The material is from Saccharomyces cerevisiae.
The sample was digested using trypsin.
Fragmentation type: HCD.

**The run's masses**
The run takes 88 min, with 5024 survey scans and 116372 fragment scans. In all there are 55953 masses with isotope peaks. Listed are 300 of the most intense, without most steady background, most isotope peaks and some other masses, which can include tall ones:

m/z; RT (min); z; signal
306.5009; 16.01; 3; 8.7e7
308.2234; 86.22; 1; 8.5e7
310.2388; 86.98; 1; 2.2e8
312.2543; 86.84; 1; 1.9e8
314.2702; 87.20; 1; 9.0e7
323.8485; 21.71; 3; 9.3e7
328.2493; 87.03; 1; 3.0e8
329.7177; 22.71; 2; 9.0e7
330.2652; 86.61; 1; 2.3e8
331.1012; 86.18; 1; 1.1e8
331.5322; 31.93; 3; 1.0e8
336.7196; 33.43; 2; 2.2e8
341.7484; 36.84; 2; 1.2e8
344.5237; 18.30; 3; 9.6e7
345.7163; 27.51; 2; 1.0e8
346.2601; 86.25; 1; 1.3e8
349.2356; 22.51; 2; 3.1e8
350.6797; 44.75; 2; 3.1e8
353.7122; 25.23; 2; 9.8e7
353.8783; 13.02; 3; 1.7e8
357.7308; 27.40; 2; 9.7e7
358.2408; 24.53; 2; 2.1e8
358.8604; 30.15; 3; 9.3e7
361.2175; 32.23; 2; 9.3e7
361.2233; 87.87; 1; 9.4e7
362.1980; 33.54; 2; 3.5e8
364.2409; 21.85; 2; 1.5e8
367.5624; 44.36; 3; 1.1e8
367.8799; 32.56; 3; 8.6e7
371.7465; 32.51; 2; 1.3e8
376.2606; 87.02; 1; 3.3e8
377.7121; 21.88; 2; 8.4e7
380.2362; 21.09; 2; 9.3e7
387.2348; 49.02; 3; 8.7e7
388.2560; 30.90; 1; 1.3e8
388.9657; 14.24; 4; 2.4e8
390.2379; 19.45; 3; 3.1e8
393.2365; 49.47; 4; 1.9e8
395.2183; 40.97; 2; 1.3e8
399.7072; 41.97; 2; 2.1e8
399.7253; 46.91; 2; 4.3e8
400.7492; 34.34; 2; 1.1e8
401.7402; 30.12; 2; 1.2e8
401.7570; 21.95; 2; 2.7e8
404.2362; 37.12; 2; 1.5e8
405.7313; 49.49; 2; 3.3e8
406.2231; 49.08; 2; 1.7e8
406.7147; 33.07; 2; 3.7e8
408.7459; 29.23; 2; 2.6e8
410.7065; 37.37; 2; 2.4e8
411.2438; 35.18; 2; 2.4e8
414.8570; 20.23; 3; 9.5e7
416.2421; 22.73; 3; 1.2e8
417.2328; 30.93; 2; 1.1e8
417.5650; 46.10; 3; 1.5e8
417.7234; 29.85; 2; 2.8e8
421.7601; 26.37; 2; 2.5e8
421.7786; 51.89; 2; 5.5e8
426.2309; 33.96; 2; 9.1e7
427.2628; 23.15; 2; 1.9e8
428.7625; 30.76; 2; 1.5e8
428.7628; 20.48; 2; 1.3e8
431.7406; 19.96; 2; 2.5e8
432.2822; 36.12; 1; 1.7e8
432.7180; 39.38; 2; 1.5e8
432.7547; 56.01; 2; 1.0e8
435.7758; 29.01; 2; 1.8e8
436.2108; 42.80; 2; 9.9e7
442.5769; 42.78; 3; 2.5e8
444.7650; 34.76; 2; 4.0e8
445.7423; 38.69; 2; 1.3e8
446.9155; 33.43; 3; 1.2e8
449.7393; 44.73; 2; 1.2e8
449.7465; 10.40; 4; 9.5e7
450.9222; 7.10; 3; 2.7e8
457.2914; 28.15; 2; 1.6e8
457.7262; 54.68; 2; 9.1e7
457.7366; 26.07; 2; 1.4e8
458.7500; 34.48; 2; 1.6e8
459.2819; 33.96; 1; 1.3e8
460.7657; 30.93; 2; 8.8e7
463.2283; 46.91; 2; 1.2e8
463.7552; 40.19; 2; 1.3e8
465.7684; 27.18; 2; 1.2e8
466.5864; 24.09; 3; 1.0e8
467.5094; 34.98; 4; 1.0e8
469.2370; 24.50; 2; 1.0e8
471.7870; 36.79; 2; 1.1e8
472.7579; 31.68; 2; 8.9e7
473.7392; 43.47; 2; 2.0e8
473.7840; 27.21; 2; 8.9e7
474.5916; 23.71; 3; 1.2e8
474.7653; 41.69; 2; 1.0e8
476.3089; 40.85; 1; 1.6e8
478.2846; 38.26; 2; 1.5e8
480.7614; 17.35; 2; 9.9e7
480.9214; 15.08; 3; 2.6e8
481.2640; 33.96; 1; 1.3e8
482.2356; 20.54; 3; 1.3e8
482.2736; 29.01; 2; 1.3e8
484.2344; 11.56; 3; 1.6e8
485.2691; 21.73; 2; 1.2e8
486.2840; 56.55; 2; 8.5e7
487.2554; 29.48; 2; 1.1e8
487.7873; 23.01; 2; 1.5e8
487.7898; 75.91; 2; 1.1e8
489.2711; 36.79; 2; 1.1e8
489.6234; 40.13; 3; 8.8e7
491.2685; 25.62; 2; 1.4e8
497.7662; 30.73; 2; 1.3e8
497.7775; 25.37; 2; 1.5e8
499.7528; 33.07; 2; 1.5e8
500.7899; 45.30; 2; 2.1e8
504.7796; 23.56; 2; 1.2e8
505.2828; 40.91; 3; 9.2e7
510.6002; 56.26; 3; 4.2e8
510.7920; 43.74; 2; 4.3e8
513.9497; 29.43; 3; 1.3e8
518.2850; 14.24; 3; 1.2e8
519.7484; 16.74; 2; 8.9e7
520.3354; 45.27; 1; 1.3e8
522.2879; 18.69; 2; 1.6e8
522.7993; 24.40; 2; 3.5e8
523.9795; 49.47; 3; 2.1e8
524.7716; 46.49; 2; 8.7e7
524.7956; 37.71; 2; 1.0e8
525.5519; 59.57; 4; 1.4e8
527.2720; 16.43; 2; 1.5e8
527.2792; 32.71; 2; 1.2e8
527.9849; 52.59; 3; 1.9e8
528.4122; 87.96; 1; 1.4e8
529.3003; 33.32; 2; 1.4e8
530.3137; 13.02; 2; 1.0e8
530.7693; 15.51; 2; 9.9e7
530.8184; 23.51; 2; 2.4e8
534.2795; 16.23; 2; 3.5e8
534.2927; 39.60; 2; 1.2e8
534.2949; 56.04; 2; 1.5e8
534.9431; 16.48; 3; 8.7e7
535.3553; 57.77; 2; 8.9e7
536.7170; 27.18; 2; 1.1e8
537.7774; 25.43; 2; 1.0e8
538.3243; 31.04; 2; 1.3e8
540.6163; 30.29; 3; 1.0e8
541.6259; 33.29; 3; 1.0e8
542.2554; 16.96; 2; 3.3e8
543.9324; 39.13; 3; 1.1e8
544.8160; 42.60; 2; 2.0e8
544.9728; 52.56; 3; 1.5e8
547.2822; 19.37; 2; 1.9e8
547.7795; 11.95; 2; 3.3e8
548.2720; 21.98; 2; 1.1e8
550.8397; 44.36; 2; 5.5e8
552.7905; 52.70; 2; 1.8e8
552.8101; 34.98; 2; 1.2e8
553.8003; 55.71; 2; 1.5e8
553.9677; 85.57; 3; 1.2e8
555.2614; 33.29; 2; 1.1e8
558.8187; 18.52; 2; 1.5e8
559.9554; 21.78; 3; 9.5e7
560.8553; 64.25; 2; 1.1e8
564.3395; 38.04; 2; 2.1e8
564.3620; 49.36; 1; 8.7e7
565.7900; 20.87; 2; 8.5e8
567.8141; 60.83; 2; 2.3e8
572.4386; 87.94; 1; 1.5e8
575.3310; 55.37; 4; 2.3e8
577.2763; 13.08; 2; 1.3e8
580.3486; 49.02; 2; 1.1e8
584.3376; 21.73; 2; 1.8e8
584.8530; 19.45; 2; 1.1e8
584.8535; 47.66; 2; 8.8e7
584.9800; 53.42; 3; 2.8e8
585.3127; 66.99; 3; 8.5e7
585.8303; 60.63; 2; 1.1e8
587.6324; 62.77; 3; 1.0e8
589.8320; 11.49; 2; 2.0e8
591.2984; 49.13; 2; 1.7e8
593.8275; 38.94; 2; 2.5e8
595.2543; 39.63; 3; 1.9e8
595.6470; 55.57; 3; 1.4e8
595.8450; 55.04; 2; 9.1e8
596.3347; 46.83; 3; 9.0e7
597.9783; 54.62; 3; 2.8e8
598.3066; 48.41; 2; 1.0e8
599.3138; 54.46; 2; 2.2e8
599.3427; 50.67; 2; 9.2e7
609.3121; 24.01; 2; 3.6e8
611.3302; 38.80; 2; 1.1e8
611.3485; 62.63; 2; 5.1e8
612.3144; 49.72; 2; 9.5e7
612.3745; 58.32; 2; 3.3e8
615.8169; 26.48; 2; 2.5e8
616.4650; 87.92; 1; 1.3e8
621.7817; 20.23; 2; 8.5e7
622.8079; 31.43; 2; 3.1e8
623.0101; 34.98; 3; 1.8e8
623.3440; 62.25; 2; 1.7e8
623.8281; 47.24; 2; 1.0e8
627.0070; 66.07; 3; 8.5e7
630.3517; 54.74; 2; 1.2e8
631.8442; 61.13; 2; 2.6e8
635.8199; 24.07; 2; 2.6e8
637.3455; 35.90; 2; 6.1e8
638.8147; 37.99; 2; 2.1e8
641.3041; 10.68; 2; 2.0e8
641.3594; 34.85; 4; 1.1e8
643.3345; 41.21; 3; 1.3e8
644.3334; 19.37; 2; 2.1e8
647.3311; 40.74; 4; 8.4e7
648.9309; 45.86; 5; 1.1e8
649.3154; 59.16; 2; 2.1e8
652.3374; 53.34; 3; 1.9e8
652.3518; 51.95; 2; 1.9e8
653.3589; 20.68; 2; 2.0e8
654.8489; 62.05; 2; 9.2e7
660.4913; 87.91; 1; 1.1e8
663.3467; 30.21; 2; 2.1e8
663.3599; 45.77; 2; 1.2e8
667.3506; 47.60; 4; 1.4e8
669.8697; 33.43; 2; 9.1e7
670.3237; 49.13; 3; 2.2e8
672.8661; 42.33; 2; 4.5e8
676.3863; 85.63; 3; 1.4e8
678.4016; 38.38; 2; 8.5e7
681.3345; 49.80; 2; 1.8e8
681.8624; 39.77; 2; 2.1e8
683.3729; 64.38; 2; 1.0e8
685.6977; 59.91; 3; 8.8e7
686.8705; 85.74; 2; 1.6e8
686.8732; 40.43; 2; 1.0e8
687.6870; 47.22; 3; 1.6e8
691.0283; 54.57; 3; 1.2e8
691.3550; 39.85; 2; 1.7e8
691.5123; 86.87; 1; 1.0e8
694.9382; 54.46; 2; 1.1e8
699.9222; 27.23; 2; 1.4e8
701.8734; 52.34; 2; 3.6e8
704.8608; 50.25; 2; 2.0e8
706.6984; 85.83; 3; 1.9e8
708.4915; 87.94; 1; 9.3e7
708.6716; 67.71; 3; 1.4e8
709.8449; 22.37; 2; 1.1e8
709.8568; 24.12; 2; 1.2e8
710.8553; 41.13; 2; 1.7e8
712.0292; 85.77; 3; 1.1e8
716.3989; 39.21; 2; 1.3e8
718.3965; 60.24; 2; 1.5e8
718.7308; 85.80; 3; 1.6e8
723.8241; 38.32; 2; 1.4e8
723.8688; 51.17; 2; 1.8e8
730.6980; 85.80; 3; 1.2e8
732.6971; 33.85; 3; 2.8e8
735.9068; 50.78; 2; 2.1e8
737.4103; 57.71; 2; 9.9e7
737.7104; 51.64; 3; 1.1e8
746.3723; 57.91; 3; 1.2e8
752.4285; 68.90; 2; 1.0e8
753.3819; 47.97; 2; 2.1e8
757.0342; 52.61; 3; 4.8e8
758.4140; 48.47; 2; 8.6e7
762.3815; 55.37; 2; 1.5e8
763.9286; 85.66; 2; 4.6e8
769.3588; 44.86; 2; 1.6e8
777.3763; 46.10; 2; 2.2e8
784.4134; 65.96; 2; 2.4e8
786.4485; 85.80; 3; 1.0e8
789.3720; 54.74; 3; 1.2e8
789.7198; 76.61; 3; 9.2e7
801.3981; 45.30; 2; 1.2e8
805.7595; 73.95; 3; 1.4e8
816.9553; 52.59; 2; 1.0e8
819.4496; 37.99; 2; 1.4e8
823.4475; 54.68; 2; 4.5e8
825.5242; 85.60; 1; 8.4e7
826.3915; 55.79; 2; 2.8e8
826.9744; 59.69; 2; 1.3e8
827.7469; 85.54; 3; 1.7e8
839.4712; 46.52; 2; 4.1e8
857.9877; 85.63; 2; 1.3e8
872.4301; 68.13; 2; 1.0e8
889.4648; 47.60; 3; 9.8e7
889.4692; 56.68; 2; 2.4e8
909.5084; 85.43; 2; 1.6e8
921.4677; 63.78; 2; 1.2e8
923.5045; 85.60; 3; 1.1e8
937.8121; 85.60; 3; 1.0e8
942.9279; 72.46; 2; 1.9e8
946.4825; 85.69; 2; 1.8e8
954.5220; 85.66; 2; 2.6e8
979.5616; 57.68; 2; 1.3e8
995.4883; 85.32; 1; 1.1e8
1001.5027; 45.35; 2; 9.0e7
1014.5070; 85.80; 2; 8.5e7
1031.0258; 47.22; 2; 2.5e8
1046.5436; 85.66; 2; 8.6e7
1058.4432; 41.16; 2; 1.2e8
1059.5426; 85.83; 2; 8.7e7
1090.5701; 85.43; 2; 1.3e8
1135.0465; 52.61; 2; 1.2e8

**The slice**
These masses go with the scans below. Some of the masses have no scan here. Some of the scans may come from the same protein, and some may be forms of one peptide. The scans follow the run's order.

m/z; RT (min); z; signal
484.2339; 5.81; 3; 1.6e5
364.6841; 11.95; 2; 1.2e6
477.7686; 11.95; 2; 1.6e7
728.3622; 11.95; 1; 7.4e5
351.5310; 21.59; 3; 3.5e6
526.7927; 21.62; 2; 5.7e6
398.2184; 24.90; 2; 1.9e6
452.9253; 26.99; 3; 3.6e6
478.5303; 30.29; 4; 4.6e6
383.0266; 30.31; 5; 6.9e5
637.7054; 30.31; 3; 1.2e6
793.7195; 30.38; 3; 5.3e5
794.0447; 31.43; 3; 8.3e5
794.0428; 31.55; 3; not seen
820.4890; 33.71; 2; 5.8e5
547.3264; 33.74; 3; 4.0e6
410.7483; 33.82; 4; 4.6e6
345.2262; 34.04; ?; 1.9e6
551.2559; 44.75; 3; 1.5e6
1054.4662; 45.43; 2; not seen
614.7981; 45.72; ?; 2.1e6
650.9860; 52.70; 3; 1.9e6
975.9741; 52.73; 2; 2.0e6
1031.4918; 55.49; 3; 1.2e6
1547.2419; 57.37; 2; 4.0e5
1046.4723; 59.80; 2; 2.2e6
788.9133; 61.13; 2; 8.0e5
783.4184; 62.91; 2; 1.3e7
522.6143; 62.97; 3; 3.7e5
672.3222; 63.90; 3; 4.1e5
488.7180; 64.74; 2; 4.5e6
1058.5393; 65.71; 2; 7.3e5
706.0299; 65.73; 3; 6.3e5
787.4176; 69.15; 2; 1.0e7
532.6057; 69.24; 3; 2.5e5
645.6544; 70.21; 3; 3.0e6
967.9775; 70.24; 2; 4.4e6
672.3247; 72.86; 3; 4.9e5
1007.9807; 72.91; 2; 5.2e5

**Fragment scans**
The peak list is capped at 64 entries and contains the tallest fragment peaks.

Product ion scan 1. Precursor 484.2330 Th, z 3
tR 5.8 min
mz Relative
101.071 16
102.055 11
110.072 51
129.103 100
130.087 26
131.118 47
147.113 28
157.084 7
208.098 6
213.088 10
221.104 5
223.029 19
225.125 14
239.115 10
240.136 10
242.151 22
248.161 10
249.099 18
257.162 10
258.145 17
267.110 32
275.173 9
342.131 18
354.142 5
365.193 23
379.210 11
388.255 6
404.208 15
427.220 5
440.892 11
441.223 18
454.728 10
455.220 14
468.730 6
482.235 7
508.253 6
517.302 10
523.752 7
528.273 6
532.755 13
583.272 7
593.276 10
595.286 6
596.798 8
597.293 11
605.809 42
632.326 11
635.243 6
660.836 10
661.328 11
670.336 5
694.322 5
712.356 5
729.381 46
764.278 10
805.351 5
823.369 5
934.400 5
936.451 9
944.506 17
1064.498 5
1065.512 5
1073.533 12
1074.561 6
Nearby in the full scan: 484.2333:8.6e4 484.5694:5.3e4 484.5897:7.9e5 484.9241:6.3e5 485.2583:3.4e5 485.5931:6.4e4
Best match: Q(-17.03)EEHQEPVKDTK, 0.85
Explained peaks: 101.071: immonium Q, 102.055: immonium E, 110.072: immonium H, 129.103: y1-H2O, 130.087: y1-NH3, 147.113: y1, 213.088: a2, 248.161: y2, 342.131: a3, 404.208: y10^3, 596.798: y10-H2O^2, 597.293: y10-NH3^2, 605.809: y10^2, 635.243: b5, 661.328: y11-H2O^2, 670.336: y11^2, 764.278: b6, 944.506: y8

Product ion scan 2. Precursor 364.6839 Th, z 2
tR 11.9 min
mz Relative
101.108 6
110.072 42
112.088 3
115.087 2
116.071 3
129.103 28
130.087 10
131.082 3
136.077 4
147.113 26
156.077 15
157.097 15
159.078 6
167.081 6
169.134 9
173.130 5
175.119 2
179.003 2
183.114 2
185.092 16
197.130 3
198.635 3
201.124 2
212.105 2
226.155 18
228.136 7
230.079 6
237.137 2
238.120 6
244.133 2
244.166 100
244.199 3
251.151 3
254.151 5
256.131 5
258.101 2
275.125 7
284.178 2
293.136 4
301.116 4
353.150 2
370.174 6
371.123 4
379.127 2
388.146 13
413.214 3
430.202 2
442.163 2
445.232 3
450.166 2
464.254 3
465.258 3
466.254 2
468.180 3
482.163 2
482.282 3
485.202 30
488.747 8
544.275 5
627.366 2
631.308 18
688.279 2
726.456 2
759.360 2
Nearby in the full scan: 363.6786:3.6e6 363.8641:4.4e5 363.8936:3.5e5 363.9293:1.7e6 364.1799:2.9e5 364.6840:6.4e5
Best match: PSANDPK, 0.99
Explained peaks: 101.108: immonium K, 129.103: y1-H2O, 130.087: y1-NH3, 131.082: int(SA-CO), 147.113: y1, 157.097: a2, 159.078: int(SA), 167.081: b2-H2O, 185.092: b2, 226.155: y2-H2O, 228.136: a3, 230.079: int(ND), 238.120: b3-H2O, 244.166: y2, 256.131: b3, 301.116: int(AND), 353.150: b4-NH3, 370.174: b4, 388.146: int(SAND), 468.180: b5-NH3, 485.202: b5, 544.275: y5, 631.308: y6

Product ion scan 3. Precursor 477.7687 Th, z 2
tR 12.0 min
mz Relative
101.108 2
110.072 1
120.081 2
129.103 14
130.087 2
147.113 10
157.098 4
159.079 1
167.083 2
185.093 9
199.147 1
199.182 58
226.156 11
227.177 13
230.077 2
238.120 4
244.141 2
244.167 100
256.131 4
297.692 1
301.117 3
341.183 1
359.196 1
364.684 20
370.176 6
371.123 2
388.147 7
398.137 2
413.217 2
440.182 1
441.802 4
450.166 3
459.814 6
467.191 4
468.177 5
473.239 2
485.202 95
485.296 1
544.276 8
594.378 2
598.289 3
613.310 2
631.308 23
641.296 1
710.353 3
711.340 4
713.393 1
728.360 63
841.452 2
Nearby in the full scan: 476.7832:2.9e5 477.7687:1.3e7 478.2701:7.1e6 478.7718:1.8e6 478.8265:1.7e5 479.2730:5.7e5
Compared with scan 2, the neutral mass is about 226.17 Da heavier. The two peak together, so the shorter may have broken off the longer in the ion source. Recurring here: scan 2's y1, y2, y5 and y6.
Best match: ILPSANDPK, 0.99
Explained peaks: 101.108: immonium K, 129.103: y1-H2O, 130.087: y1-NH3, 147.113: y1, 157.098: int(PS-CO), 159.079: int(SA), 167.083: int(PS-H2O), 185.093: int(PS), 199.182: a2, 226.156: y2-H2O, 227.177: b2, 230.077: int(ND), 238.120: int(PSA-H2O), 244.167: y2, 256.131: int(PSA), 301.117: int(AND), 341.183: y3-H2O, 359.196: y3, 364.684: y7^2, 370.176: int(PSAN), 388.147: int(SAND), 473.239: y4, 485.202: int(PSAND), 544.276: y5, 631.308: y6, 710.353: y7-H2O, 711.340: y7-NH3, 728.360: y7, 841.452: y8

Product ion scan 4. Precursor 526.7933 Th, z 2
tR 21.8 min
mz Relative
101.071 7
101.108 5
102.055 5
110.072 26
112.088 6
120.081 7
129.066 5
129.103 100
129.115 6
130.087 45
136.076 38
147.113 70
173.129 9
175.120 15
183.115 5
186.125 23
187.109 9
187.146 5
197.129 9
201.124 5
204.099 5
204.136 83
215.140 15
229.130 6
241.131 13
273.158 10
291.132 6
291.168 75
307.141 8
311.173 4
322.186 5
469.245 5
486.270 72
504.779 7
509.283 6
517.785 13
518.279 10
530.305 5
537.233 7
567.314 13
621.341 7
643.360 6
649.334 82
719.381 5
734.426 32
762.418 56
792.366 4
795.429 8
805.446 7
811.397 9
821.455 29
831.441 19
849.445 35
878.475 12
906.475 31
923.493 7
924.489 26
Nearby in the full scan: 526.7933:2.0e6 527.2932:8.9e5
Best match: TRLDYLSGK, 0.99
Explained peaks: 101.108: immonium K, 112.088: immonium R-NH3, 129.103: y1-H2O, 129.115: immonium R, 130.087: y1-NH3, 136.076: immonium Y, 147.113: y1, 173.129: int(LS-CO), 183.115: int(LS-H2O), 186.125: y2-H2O, 187.109: y2-NH3, 201.124: int(LS), 204.136: y2, 241.131: b2-NH3, 273.158: y3-H2O, 291.168: y3, 469.245: b4-NH3, 486.270: b4, 517.785: prec-H2O^2, 518.279: prec-NH3^2, 567.314: y5, 621.341: a5, 649.334: b5, 734.426: a6, 762.418: b6, 795.429: y7, 821.455: a7, 831.441: b7-H2O, 849.445: b7, 878.475: a8, 906.475: b8

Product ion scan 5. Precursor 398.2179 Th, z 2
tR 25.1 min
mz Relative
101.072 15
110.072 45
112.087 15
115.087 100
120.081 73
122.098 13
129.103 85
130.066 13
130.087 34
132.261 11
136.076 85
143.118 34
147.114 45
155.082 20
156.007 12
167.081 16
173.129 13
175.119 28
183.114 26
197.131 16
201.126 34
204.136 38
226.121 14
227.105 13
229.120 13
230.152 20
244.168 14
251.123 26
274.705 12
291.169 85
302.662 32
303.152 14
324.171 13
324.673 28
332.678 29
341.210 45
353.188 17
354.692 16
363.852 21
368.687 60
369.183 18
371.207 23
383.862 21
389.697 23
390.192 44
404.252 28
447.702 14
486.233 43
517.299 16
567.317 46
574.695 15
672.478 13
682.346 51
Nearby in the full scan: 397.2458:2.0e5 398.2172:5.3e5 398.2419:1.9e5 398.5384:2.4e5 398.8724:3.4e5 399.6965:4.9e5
Relative to scan 4, this peptide measures about 257.15 Da lighter. The peaks in common include that scan's y1, y2, y3 and y5. Shifted by that mass: that scan's b4 to 229.120 (b2 here).
Best match: LDYLSGK, 0.99
Explained peaks: 129.103: y1-H2O, 130.087: y1-NH3, 136.076: immonium Y, 147.114: y1, 201.126: a2, 204.136: y2, 229.120: b2, 291.169: y3, 404.252: y4, 567.317: y5, 682.346: y6

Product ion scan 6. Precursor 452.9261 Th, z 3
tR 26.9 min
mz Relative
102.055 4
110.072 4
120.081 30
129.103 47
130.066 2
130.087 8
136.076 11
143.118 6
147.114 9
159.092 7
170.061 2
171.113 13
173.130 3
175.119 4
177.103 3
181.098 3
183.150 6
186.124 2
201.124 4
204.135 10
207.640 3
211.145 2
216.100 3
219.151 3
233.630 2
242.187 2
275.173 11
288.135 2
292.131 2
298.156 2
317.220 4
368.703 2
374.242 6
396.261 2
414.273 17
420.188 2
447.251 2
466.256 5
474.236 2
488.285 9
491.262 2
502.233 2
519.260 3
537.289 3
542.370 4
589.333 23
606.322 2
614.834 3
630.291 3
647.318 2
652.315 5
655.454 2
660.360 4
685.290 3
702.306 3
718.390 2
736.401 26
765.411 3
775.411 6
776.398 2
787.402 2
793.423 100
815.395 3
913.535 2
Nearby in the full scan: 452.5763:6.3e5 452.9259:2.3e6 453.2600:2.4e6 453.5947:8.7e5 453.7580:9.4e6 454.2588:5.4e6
Best match: KWEEELKPLGK, 0.99
Explained peaks: 102.055: immonium E, 129.103: y1-H2O, 130.087: y1-NH3, 147.114: y1, 159.092: immonium W, 186.124: y2-H2O, 204.135: y2, 207.640: y4^2, 298.156: b2-NH3, 317.220: y3, 396.261: y4-H2O, 414.273: y4, 447.251: prec-NH3^3, 542.370: y5, 606.322: y10-NH3^2, 614.834: y10^2, 655.454: y6, 685.290: b5-NH3, 702.306: b5, 787.402: a6, 815.395: b6, 913.535: y8

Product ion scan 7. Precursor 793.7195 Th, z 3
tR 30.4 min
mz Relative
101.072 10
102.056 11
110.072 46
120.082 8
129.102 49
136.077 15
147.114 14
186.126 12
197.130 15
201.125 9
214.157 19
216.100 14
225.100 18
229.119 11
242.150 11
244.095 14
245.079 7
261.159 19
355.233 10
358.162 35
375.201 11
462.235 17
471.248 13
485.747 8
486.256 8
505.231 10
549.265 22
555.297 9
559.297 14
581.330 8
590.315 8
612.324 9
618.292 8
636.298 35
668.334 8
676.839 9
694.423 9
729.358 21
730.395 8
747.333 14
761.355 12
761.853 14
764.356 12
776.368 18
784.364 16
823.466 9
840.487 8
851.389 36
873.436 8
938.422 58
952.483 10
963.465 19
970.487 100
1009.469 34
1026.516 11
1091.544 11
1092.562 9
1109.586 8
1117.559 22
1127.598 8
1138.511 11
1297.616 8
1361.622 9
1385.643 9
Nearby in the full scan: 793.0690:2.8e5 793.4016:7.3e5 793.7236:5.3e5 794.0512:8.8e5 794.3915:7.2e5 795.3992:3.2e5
Best match: QLIKDIEEGTNEASSQSSSNNK, 0.99
Explained peaks: 101.072: a1, 102.056: immonium E, 129.102: y1-H2O, 147.114: y1, 201.125: int(DI-CO), 214.157: a2, 216.100: int(TN), 229.119: int(DI), 242.150: b2, 244.095: int(NE), 261.159: y2, 355.233: b3, 358.162: int(DIE), 375.201: y3, 462.235: y4, 486.256: int(KDIE), 505.231: y10^2, 549.265: y5, 555.297: b10-H2O^2, 581.330: b5-NH3, 612.324: b11-H2O^2, 618.292: y6-H2O, 636.298: y6, 676.839: b12-H2O^2, 694.423: b6-NH3, 747.333: y7-NH3, 764.356: y7, 823.466: b7-NH3, 840.487: b7, 851.389: y8, 938.422: y9, 1009.469: y10, 1109.586: b10-H2O, 1127.598: b10, 1138.511: y11

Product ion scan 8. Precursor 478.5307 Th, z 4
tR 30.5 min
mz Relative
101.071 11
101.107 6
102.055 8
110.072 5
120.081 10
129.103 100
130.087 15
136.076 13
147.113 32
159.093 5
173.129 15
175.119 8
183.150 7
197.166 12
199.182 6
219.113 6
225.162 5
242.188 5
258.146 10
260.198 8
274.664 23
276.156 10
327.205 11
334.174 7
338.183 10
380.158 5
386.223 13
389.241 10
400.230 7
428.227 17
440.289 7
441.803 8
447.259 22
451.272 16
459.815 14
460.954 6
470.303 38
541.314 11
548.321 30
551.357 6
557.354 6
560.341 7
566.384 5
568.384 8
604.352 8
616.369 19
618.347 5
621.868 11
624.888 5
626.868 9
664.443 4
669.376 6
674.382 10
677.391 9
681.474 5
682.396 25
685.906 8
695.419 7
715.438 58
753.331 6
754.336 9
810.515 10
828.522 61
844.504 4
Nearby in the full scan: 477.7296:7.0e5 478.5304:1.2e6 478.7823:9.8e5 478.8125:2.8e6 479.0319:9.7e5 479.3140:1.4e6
Best match: DRGVLQEIRPAKPLYR, 0.99
Explained peaks: 101.071: immonium Q, 101.107: immonium K, 102.055: immonium E, 136.076: immonium Y, 175.119: y1, 274.664: y4^2, 338.183: y2, 400.230: a4, 428.227: b4, 451.272: y3, 541.314: b5, 548.321: y4, 557.354: y9^2, 618.347: b11^2, 621.868: y10^2, 669.376: b6, 677.391: y11-NH3^2, 682.396: b12^2, 685.906: y11^2, 844.504: y7
Apparently also in the isolation window: KLVNLLEK (2+), giving 147.113: y1, 242.188: b2, 276.156: y2, 389.241: y3, 568.384: b5, 616.369: y5, 715.438: y6, 810.515: b7, 828.522: y7

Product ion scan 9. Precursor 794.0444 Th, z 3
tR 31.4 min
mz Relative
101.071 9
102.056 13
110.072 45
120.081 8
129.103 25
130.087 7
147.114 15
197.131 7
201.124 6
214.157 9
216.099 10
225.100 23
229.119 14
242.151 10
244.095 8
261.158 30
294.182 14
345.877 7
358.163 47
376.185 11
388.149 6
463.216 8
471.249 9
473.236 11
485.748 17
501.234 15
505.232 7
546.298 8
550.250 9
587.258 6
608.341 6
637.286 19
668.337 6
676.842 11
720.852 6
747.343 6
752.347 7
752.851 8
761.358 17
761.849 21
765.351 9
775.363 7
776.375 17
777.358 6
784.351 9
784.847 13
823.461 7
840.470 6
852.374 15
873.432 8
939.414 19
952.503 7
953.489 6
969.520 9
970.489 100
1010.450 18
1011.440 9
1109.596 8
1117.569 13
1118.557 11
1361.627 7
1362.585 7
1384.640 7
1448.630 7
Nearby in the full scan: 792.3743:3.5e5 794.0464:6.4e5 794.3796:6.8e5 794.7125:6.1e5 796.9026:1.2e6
Against scan 7, this peptide measures about 0.97 Da heavier. The peaks in common include that scan's b2, b7, y1 and y2. Moved by the same mass: scan 7's y3 to 376.185, y4 to 463.216, y5 to 550.250, y6 to 637.286, y8 to 852.374.
Best match: QLIKDIEEGTNEASSQSSSN(+0.98)NK, 0.90; alternatively QLIKDIEEGTNEASSQSSSNN(+0.98)K, 0.05
Explained peaks for the leading candidate: 101.071: a1, 102.056: immonium E, 129.103: y1-H2O, 130.087: y1-NH3, 147.114: y1, 214.157: a2, 242.151: b2, 261.158: y2, 358.163: int(DIE), 376.185: y3, 463.216: y4, 550.250: y5, 637.286: y6, 676.842: b12-H2O^2, 747.343: y7-H2O, 765.351: y7, 823.461: b7-NH3, 840.470: b7, 852.374: y8, 939.414: y9, 952.503: b8-NH3, 969.520: b8, 1010.450: y10, 1109.596: b10-H2O

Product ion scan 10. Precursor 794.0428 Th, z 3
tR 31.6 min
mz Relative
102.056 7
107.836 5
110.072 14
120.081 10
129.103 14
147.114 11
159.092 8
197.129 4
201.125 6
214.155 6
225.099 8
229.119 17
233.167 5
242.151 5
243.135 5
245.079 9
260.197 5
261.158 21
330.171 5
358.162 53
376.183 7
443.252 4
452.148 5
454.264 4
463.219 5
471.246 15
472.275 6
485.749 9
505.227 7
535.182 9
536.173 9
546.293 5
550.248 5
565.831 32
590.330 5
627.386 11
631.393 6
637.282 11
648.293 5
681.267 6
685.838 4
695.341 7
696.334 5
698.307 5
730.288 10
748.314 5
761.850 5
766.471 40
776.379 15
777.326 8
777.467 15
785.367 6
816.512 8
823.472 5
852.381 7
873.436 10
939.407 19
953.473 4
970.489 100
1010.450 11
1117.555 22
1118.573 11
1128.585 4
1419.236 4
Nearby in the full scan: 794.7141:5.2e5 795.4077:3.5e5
The same precursor as scan 9 and at about the same time. Recurring here: that scan's y2, y3, y4, y5, y6, y8, y9 and y10.
Best match: QLIKDIEEGTNEASSQSSSN(+0.98)NK, 0.85
Explained peaks: 102.056: immonium E, 129.103: y1-H2O, 147.114: y1, 214.155: a2, 233.167: b4-H2O^2, 242.151: b2, 261.158: y2, 376.183: y3, 463.219: y4, 550.248: y5, 637.282: y6, 685.838: b12^2, 748.314: y7-NH3, 823.472: b7-NH3, 852.381: y8, 939.407: y9, 1010.450: y10

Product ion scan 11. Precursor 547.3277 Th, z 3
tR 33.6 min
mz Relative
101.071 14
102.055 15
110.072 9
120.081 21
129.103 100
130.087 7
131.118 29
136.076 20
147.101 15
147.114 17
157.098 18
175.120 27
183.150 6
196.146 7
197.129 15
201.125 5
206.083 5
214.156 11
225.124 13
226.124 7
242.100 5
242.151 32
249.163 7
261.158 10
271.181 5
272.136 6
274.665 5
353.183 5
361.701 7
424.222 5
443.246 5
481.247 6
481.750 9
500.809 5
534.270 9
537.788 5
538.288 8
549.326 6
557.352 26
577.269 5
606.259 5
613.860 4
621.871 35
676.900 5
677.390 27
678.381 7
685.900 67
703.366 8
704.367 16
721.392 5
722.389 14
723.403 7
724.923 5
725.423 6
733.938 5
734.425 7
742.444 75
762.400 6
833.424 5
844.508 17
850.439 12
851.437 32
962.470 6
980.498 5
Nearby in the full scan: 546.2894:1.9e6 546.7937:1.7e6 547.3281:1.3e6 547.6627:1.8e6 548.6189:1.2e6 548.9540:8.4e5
Relative to scan 8, the neutral mass is about 271.13 Da lighter. Shared peaks include scan 8's y1, y4^2, y7, y9^2, y10^2 and y11^2. Moved by the same mass: scan 8's b4 to 157.098 (b2 here).
Best match: GVLQEIRPAKPLYR, 0.99
Explained peaks: 101.071: immonium Q, 102.055: immonium E, 129.103: a2, 136.076: immonium Y, 157.098: b2, 175.120: y1, 214.156: int(LQ-CO), 242.151: int(LQ), 274.665: y4^2, 500.809: y8^2, 557.352: y9^2, 621.871: y10^2, 676.900: y11-H2O^2, 677.390: y11-NH3^2, 685.900: y11^2, 724.923: b13-NH3^2, 725.423: b13-NH3^2 M+1, 742.444: y12^2, 844.508: y7

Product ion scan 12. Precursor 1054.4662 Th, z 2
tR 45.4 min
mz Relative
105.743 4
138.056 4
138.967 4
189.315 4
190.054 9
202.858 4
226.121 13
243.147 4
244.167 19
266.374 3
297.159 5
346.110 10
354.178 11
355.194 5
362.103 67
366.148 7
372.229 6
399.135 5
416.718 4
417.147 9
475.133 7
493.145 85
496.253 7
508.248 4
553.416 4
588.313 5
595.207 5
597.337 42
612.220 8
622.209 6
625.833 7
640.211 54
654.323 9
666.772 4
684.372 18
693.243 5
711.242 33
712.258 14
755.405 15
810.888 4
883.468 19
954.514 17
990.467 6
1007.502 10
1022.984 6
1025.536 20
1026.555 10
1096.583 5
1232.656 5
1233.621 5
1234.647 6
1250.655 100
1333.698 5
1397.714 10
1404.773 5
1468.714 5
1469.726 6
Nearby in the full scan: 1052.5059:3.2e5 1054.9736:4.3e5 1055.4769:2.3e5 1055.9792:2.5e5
Best match: (+42.01)-M(+15.99)DGMFAM(+15.99)PGAAAGAASPQQPK, 0.98
Explained peaks: 190.054: b1, 226.121: int(PQ), 244.167: y2, 297.159: int(PGAA), 354.178: int(PQQ), 355.194: y3-NH3, 362.103: b3, 366.148: int(FAM(+15.99)), 372.229: y3, 475.133: b4-H2O, 493.145: b4, 597.337: y5, 612.220: a5, 622.209: b5-H2O, 625.833: y14^2, 640.211: b5, 684.372: y6, 693.243: b6-H2O, 711.242: b6, 755.405: y7, 883.468: y9, 954.514: y10, 1025.536: y11, 1096.583: y12, 1232.656: y14-H2O, 1233.621: y14-NH3, 1250.655: y14, 1333.698: y15-CH4SO, 1468.714: y16, 1469.726: y16 M+1

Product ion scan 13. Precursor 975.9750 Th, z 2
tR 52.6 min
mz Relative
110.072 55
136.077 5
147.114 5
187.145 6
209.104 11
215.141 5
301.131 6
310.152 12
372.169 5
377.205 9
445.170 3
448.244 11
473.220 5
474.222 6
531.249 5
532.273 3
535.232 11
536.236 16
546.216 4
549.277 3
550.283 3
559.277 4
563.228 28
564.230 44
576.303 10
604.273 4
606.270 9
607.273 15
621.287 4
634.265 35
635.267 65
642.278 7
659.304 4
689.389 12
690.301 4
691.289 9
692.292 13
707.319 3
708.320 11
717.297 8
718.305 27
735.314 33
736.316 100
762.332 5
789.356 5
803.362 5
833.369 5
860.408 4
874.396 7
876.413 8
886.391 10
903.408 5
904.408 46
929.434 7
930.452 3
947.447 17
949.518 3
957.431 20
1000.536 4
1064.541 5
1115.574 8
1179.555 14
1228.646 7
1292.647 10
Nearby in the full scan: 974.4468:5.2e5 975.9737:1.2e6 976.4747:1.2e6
Best match: ITSDNQLDDM(+15.99)ILQATEK, 0.90
Explained peaks: 147.114: y1, 187.145: a2, 215.141: b2, 377.205: y3, 448.244: y4, 531.249: b5, 559.277: y5-NH3, 576.303: y5, 642.278: b6-NH3, 659.304: b6, 689.389: y6, 860.408: y15-NH3^2, 949.518: y8, 1000.536: y9-CH4SO, 1064.541: y9, 1115.574: y10-CH4SO, 1179.555: y10, 1228.646: y11-CH4SO, 1292.647: y11

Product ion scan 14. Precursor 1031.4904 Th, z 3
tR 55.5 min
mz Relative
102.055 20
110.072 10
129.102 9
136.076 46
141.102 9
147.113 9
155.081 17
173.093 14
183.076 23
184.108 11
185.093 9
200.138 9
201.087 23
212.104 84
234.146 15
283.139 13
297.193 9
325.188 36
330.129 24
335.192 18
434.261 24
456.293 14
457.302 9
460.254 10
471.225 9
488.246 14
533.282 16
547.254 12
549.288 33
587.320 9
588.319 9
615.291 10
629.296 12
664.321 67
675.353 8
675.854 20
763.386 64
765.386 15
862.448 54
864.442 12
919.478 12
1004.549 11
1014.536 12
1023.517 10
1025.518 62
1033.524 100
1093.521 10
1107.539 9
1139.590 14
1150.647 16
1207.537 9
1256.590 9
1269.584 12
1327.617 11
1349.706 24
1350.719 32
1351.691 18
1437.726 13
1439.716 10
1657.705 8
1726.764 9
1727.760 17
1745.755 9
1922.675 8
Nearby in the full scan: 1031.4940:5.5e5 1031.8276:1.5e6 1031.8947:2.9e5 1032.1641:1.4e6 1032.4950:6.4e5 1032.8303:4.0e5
Best match: EAEPNAIHPFSDNYASPNIYVVN(+0.98)DVTSK, 0.90
Explained peaks: 102.055: a1, 110.072: immonium H, 129.102: y1-H2O, 136.076: immonium Y, 147.113: y1, 173.093: a2, 183.076: b2-H2O, 184.108: int(PN-CO), 185.093: int(SP), 201.087: b2, 212.104: int(PN), 234.146: y2, 283.139: int(PNA), 325.188: int(PNI), 330.129: b3, 335.192: y3, 434.261: y4, 471.225: b9-H2O^2, 533.282: int(PNAIH), 549.288: y5, 587.320: int(PNIYV), 664.321: y6, 675.353: y12^2, 763.386: y7, 862.448: y8, 1025.518: y9, 1349.706: y12, 1350.719: y12 M+1, 1726.764: b16-NH3, 1727.760: b16-NH3 M+1

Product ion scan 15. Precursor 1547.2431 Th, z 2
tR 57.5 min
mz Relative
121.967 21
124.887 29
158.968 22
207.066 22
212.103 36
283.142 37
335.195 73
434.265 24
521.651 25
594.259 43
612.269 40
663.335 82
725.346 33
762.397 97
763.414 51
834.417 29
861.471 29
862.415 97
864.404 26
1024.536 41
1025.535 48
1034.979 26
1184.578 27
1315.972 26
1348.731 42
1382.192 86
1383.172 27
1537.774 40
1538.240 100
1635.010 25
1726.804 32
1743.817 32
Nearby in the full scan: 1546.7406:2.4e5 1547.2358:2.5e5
Best match: EAEPNAIHPFSDN(+0.98)YASPNIYVVNDVTSK isolated at M+1, 0.75; alternatively EAEPNAIHPFSDNYASPNIYVVNDVTSK isolated at M+2, 0.10
Explained peaks for the leading candidate: 212.103: int(PN), 283.142: int(PNA), 335.195: y3, 434.265: y4, 594.259: b6-H2O, 612.269: b6, 663.335: y6, 725.346: b7, 762.397: y7, 834.417: a8, 861.471: y8, 862.415: b8, 1024.536: y9, 1025.535: y9 M+1, 1034.979: b19^2, 1184.578: y21^2, 1348.731: y12, 1382.192: y25^2, 1538.240: prec-NH3^2

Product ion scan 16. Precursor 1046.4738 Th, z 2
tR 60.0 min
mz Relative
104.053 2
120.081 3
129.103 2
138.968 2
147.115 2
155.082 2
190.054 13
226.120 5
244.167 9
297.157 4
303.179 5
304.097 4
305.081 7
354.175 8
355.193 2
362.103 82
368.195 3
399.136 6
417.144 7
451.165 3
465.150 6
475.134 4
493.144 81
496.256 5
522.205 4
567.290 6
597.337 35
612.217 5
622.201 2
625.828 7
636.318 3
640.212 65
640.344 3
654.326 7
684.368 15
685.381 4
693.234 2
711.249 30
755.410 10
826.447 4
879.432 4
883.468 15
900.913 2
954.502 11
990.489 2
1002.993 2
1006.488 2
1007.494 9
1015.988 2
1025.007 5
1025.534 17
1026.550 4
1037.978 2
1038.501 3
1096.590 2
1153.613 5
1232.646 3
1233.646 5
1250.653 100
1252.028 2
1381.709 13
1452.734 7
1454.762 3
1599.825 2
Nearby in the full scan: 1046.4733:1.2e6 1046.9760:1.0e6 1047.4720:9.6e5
Compared with scan 12, the neutral mass is about 15.98 Da lighter. Shared peaks include that scan's y6, y7, y9, y10, y11, y12, y14 and y14^2. Shifted by that mass: that scan's y16 to 1452.734.
Best match: (+42.01)-M(+15.99)DGMFAMPGAAAGAASPQQPK, 0.99
Explained peaks: 104.053: immonium M, 120.081: immonium F, 129.103: y1-H2O, 147.115: y1, 155.082: int(PG), 190.054: b1, 226.120: int(PQ), 244.167: y2, 297.157: int(PGAA), 304.097: int(DGM), 305.081: b2, 362.103: b3, 368.195: int(PGAAA), 451.165: int(DGMF), 465.150: a4, 475.134: b4-H2O, 493.144: b4, 597.337: y5, 612.217: a5, 622.201: b5-H2O, 625.828: y14^2, 640.212: b5, 684.368: y6, 693.234: b6-H2O, 711.249: b6, 755.410: y7, 826.447: y8, 883.468: y9, 954.502: y10, 1025.534: y11, 1096.590: y12, 1153.613: y13, 1232.646: y14-H2O, 1250.653: y14, 1381.709: y15, 1452.734: y16

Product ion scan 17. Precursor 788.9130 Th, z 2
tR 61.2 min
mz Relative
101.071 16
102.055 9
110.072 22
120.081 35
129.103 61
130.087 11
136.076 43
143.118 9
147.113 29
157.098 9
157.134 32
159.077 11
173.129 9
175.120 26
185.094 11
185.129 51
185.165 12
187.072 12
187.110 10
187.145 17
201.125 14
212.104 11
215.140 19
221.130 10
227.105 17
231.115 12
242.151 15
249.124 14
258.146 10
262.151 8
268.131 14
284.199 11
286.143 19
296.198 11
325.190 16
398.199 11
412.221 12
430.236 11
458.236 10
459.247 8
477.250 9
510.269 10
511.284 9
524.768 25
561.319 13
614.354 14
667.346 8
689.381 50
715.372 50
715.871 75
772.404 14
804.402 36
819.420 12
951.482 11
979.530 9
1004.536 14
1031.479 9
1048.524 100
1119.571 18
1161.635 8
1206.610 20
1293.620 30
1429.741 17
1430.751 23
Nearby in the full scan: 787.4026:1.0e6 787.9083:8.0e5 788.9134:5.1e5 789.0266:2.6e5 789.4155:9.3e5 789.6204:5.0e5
Best match: LAVSSAPFN(+0.98)QWLSR, 0.98
Explained peaks: 101.071: immonium Q, 120.081: immonium F, 157.134: a2, 175.120: y1, 185.129: b2, 258.146: int(AVS), 262.151: y2, 284.199: b3, 511.284: b6-H2O, 524.768: y8^2, 561.319: y4, 689.381: y5, 804.402: y6, 951.482: y7, 1031.479: y8-NH3, 1048.524: y8, 1119.571: y9, 1206.610: y10, 1293.620: y11

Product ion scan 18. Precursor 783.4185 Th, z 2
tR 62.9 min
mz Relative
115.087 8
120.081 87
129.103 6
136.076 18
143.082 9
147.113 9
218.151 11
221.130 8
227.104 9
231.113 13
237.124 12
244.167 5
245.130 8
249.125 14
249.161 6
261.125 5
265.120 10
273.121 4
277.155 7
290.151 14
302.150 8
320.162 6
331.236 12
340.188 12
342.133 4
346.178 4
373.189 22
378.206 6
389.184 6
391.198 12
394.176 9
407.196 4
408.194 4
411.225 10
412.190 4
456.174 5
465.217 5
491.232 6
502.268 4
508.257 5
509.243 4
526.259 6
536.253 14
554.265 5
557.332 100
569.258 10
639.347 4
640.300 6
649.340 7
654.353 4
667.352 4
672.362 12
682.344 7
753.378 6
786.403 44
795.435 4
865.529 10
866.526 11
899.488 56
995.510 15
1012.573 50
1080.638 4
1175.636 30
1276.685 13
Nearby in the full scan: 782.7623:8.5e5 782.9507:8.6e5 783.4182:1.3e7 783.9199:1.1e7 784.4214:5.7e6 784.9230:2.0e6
Best match: AAFTYLINDPELAK, 0.99
Explained peaks: 115.087: a2, 120.081: immonium F, 129.103: y1-H2O, 136.076: immonium Y, 143.082: b2, 147.113: y1, 218.151: y2, 221.130: int(FT-CO), 227.104: int(PE), 231.113: int(FT-H2O), 237.124: int(TY-CO), 249.125: int(FT), 249.161: int(YL-CO), 265.120: int(TY), 277.155: int(YL), 290.151: b3, 302.150: int(AFT-H2O), 320.162: int(AFT), 331.236: y3, 340.188: int(PEL), 342.133: int(DPE), 373.189: b4-H2O, 378.206: int(TYL), 391.198: b4, 394.176: int(FTY-H2O), 411.225: int(PELA), 412.190: int(FTY), 456.174: int(NDPE), 536.253: b5-H2O, 554.265: b5, 557.332: y5, 649.340: b6-H2O, 654.353: y6-H2O, 667.352: b6, 672.362: y6, 786.403: y7, 899.488: y8, 1012.573: y9, 1175.636: y10, 1276.685: y11

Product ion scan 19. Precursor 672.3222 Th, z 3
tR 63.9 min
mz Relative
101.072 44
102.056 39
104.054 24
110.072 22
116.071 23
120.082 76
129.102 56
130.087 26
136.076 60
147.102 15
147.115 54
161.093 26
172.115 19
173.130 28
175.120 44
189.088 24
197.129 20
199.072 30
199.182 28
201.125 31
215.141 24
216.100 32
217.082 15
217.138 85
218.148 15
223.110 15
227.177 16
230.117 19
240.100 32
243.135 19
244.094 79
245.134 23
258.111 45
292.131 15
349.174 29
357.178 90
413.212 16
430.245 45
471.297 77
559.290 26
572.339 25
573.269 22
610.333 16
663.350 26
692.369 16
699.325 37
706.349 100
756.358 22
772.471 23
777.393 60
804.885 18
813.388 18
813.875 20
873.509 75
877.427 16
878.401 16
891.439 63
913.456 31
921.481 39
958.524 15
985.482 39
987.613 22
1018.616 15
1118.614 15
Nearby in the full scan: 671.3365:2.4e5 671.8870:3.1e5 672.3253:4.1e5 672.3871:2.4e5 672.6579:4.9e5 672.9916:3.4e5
Best match: MIEQASEQITQM(+15.99)FLSDK, 0.90
Explained peaks: 101.072: immonium Q, 102.056: immonium E, 104.054: immonium M, 120.082: immonium F, 129.102: y1-H2O, 130.087: y1-NH3, 147.115: y1, 217.138: a2, 245.134: b2, 349.174: y3, 573.269: b5, 692.369: y6-CH4SO, 756.358: y6, 921.481: y8-CH4SO, 985.482: y8

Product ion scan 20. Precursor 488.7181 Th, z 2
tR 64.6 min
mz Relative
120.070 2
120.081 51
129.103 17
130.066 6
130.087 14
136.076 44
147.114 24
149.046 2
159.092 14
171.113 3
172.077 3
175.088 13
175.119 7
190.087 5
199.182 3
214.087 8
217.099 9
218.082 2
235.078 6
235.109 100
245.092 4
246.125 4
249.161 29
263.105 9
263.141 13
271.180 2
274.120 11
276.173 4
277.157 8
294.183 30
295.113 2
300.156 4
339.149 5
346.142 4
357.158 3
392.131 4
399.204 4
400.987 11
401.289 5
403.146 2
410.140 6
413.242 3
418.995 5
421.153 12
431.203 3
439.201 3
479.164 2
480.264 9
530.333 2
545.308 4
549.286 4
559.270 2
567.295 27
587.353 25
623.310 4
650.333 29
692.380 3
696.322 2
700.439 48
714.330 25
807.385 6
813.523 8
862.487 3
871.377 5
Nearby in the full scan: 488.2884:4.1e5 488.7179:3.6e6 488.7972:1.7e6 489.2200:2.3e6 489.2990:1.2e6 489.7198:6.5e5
Best match: DFM(+15.99)SWFK, 0.99
Explained peaks: 120.081: immonium F, 129.103: y1-H2O, 130.087: y1-NH3, 147.114: y1, 159.092: immonium W, 235.078: int(M(+15.99)S), 235.109: a2, 245.092: b2-H2O, 246.125: int(SW-CO), 263.105: b2, 274.120: int(SW), 276.173: y2-H2O, 277.157: y2-NH3, 294.183: y2, 295.113: int(FM(+15.99)), 346.142: b3-CH4SO, 392.131: b3-H2O, 399.204: y6-CH4SO^2, 403.146: int(M(+15.99)SW-H2O), 410.140: b3, 421.153: int(M(+15.99)SW), 431.203: y6^2, 479.164: b4-H2O, 480.264: y3, 549.286: y4-H2O, 567.295: y4, 650.333: y5-CH4SO, 696.322: y5-H2O, 714.330: y5

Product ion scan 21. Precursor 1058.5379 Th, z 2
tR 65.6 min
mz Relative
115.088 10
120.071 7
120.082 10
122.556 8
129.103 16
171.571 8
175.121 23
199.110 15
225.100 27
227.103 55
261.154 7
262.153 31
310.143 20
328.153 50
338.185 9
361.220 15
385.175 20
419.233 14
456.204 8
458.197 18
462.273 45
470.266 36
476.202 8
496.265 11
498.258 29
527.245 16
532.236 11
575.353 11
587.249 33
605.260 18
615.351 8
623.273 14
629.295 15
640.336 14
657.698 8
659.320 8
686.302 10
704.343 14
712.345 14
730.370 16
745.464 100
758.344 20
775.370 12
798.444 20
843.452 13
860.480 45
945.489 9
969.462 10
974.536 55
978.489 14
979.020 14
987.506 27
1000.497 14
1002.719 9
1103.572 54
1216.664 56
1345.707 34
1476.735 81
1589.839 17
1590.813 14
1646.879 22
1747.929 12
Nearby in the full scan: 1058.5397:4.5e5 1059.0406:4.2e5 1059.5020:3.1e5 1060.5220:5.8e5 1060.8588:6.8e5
Best match: AAPETGIMELENN(+0.98)GLITVSR, 0.98
Explained peaks: 115.088: a2, 175.121: y1, 199.110: int(PE-CO), 227.103: int(PE), 262.153: y2, 310.143: int(PET-H2O), 328.153: int(PET), 361.220: y3, 385.175: int(PETG), 462.273: y4, 498.258: int(PETGI), 527.245: b6, 575.353: y5, 640.336: b7, 730.370: y13-NH3^2, 745.464: y7, 843.452: y8-NH3, 860.480: y8, 974.536: y9, 978.489: y18-H2O^2, 987.506: y18^2, 1103.572: y10, 1216.664: y11, 1345.707: y12, 1476.735: y13, 1589.839: y14, 1646.879: y15, 1747.929: y16

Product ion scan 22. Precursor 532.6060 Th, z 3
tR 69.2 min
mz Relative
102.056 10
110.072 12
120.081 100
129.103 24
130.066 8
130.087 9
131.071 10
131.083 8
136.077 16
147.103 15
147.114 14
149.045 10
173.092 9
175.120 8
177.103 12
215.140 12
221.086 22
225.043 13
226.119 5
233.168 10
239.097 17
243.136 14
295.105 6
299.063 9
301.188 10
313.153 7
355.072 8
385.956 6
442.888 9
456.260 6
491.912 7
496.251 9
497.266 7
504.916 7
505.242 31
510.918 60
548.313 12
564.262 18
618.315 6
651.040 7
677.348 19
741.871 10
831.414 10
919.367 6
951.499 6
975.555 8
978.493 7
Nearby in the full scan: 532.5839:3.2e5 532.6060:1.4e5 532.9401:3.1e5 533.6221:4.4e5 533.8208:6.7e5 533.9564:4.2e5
Best match: LELIPENFIGEGSR + a sodium ion in place of a proton (+21.982 Da) (site open), 0.90
Explained peaks: 102.056: immonium E, 120.081: immonium F, 175.120: y1, 215.140: a2, 243.136: b2, 505.242: y5, 564.262: y10^2, 618.315: y6, 677.348: y12^2, 741.871: y13^2, 831.414: b7, 978.493: b8

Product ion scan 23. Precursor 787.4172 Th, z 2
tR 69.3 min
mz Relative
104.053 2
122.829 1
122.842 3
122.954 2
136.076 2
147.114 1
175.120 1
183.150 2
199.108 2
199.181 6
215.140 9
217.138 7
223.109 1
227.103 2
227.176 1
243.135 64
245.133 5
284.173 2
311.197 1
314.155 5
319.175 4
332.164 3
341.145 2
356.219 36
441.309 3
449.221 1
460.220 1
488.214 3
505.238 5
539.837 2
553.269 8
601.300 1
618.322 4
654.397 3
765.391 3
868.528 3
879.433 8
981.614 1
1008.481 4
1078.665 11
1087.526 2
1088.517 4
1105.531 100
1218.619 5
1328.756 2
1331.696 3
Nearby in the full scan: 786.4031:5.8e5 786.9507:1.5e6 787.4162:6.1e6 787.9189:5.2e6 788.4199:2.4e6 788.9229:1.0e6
Relative to scan 22, the neutral mass is about 21.98 Da lighter. Shared peaks include scan 22's b2, y1, y5 and y6. Shifted by that mass, divided by the ion's charge: scan 22's y10^2 to 553.269.
Best match: LELIPENFIGEGSR, 0.99
Explained peaks: 175.120: y1, 199.108: int(PE-CO), 199.181: int(LI-CO), 215.140: a2, 227.103: int(PE), 227.176: int(LI), 243.135: b2, 319.175: y3, 341.145: int(PEN), 356.219: b3, 488.214: y5-NH3, 505.238: y5, 553.269: y10^2, 601.300: y6-NH3, 618.322: y6, 765.391: y7, 879.433: y8, 1008.481: y9, 1087.526: y10-H2O, 1105.531: y10, 1218.619: y11, 1331.696: y12

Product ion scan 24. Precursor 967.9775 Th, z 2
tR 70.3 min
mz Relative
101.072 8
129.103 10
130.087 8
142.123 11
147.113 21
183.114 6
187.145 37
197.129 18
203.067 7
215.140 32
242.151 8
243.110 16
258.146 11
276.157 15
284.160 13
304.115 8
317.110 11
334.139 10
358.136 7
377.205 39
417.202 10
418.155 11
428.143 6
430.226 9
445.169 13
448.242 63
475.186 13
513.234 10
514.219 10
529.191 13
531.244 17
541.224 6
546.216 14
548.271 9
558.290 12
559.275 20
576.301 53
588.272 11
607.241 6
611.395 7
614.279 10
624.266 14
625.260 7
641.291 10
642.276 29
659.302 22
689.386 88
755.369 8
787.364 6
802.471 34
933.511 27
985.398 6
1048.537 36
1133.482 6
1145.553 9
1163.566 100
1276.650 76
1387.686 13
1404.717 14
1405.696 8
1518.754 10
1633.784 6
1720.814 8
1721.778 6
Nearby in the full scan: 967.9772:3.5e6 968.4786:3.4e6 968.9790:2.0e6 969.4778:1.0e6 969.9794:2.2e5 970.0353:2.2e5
Against scan 13, the neutral mass is about 16.00 Da lighter. Shared peaks include that scan's b2, b5, b6, y1, y3, y4, y5 and y6. Moved by the same mass: that scan's y8 to 933.511, y9 to 1048.537, y10 to 1163.566, y11 to 1276.650.
Best match: ITSDNQLDDMILQATEK, 0.99
Explained peaks: 101.072: immonium Q, 129.103: y1-H2O, 130.087: y1-NH3, 147.113: y1, 187.145: a2, 197.129: b2-H2O, 203.067: int(SD), 215.140: b2, 242.151: int(QL), 243.110: int(NQ), 258.146: y2-H2O, 276.157: y2, 284.160: b3-H2O, 304.115: int(TSD), 317.110: int(SDN), 358.136: int(DNQ), 377.205: y3, 417.202: b4, 445.169: int(SDNQ), 448.242: y4, 475.186: int(LDDM), 513.234: b5-H2O, 514.219: b5-NH3, 531.244: b5, 558.290: y5-H2O, 559.275: y5-NH3, 576.301: y5, 641.291: b6-H2O, 642.276: b6-NH3, 659.302: b6, 689.386: y6, 802.471: y7, 933.511: y8, 1048.537: y9, 1133.482: b10, 1145.553: y10-H2O, 1163.566: y10, 1276.650: y11, 1387.686: y12-NH3, 1404.717: y12, 1518.754: y13, 1633.784: y14, 1720.814: y15

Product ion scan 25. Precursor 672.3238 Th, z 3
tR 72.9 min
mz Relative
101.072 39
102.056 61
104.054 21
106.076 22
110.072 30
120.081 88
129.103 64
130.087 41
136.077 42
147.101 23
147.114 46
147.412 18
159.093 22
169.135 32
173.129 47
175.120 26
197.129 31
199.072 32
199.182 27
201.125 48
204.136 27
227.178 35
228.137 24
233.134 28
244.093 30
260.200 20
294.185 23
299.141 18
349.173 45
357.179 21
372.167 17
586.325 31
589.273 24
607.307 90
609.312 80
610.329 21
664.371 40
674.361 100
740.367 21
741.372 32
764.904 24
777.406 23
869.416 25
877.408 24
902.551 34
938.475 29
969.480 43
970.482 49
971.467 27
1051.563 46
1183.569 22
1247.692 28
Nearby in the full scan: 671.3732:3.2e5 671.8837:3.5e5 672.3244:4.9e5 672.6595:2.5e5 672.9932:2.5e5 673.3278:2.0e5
Best match: M(+15.99)IEQASEQITQMFLSDK, 0.90
Explained peaks: 101.072: immonium Q, 102.056: immonium E, 104.054: immonium M, 120.081: immonium F, 129.103: y1-H2O, 130.087: y1-NH3, 147.114: y1, 197.129: b2-CH4SO, 233.134: a2, 349.173: y3, 372.167: b3-H2O, 589.273: b5, 740.367: y6, 869.416: y15-NH3^2, 969.480: y8, 970.482: y8 M+1

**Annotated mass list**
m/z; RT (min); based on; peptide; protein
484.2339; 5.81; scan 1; Q(-17.03)EEHQEPVKDTK; MRPL13
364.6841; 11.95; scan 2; PSANDPK; MRPL13
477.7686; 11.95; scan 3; ILPSANDPK; MRPL13
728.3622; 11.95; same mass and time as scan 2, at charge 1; PSANDPK; MRPL13
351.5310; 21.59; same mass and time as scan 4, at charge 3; TRLDYLSGK; YME2
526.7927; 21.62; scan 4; TRLDYLSGK; YME2
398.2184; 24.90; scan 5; LDYLSGK; YME2
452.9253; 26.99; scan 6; KWEEELKPLGK; YME2
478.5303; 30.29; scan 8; DRGVLQEIRPAKPLYR; YME2
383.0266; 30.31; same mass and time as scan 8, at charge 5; DRGVLQEIRPAKPLYR; YME2
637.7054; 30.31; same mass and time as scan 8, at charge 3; DRGVLQEIRPAKPLYR; YME2
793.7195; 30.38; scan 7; QLIKDIEEGTNEASSQSSSNNK; MRPL13
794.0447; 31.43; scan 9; QLIKDIEEGTNEASSQSSSN(+0.98)NK (site uncertain); MRPL13
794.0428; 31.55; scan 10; QLIKDIEEGTNEASSQSSSN(+0.98)NK; MRPL13
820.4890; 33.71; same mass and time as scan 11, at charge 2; GVLQEIRPAKPLYR; YME2
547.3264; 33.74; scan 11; GVLQEIRPAKPLYR; YME2
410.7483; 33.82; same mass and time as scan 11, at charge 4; GVLQEIRPAKPLYR; YME2
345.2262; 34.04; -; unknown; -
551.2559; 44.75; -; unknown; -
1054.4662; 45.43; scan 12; (+42.01)-M(+15.99)DGMFAM(+15.99)PGAAAGAASPQQPK; TOM6
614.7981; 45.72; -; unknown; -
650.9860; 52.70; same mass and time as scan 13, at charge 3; ITSDNQLDDM(+15.99)ILQATEK; MRPL13
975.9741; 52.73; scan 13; ITSDNQLDDM(+15.99)ILQATEK; MRPL13
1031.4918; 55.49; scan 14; EAEPNAIHPFSDNYASPNIYVVN(+0.98)DVTSK; MRPL13
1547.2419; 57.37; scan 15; EAEPNAIHPFSDN(+0.98)YASPNIYVVNDVTSK isolated at M+1 (uncertain); MRPL13
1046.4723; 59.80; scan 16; (+42.01)-M(+15.99)DGMFAMPGAAAGAASPQQPK; TOM6
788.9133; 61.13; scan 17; LAVSSAPFN(+0.98)QWLSR; MRPL13
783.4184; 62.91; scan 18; AAFTYLINDPELAK; YME2
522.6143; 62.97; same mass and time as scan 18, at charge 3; AAFTYLINDPELAK; YME2
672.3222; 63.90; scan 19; MIEQASEQITQM(+15.99)FLSDK; YME2
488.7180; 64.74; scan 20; DFM(+15.99)SWFK; MRPL13
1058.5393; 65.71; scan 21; AAPETGIMELENN(+0.98)GLITVSR; YME2
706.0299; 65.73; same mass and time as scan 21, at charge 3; AAPETGIMELENN(+0.98)GLITVSR; YME2
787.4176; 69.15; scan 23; LELIPENFIGEGSR; MRPL13
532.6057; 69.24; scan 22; LELIPENFIGEGSR, carrying a sodium ion in place of a proton (+21.982 Da) at an undetermined site; MRPL13
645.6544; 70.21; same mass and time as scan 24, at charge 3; ITSDNQLDDMILQATEK; MRPL13
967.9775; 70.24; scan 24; ITSDNQLDDMILQATEK; MRPL13
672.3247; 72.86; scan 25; M(+15.99)IEQASEQITQMFLSDK; YME2
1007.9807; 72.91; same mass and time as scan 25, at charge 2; M(+15.99)IEQASEQITQMFLSDK; YME2

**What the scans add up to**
- Scans 1, 2, 3, 7, 9, 10, 13, 14, 15, 17, 20, 22, 23 and 24: 9 peptides of Large ribosomal subunit protein mL50 (MRPL13, Q02204). These scans cover residues 38-44, 48-81, 84-97, 107-120, 123-139, 193-201 and 206-233 of its 264 residues.
- Scans 4, 5, 6, 8, 11, 18, 19, 21 and 25: 8 peptides of Mitochondrial escape protein 2 (YME2, P32843). These scans cover residues 683-699, 734-783, 803-813 and 822-830 of its 850 residues.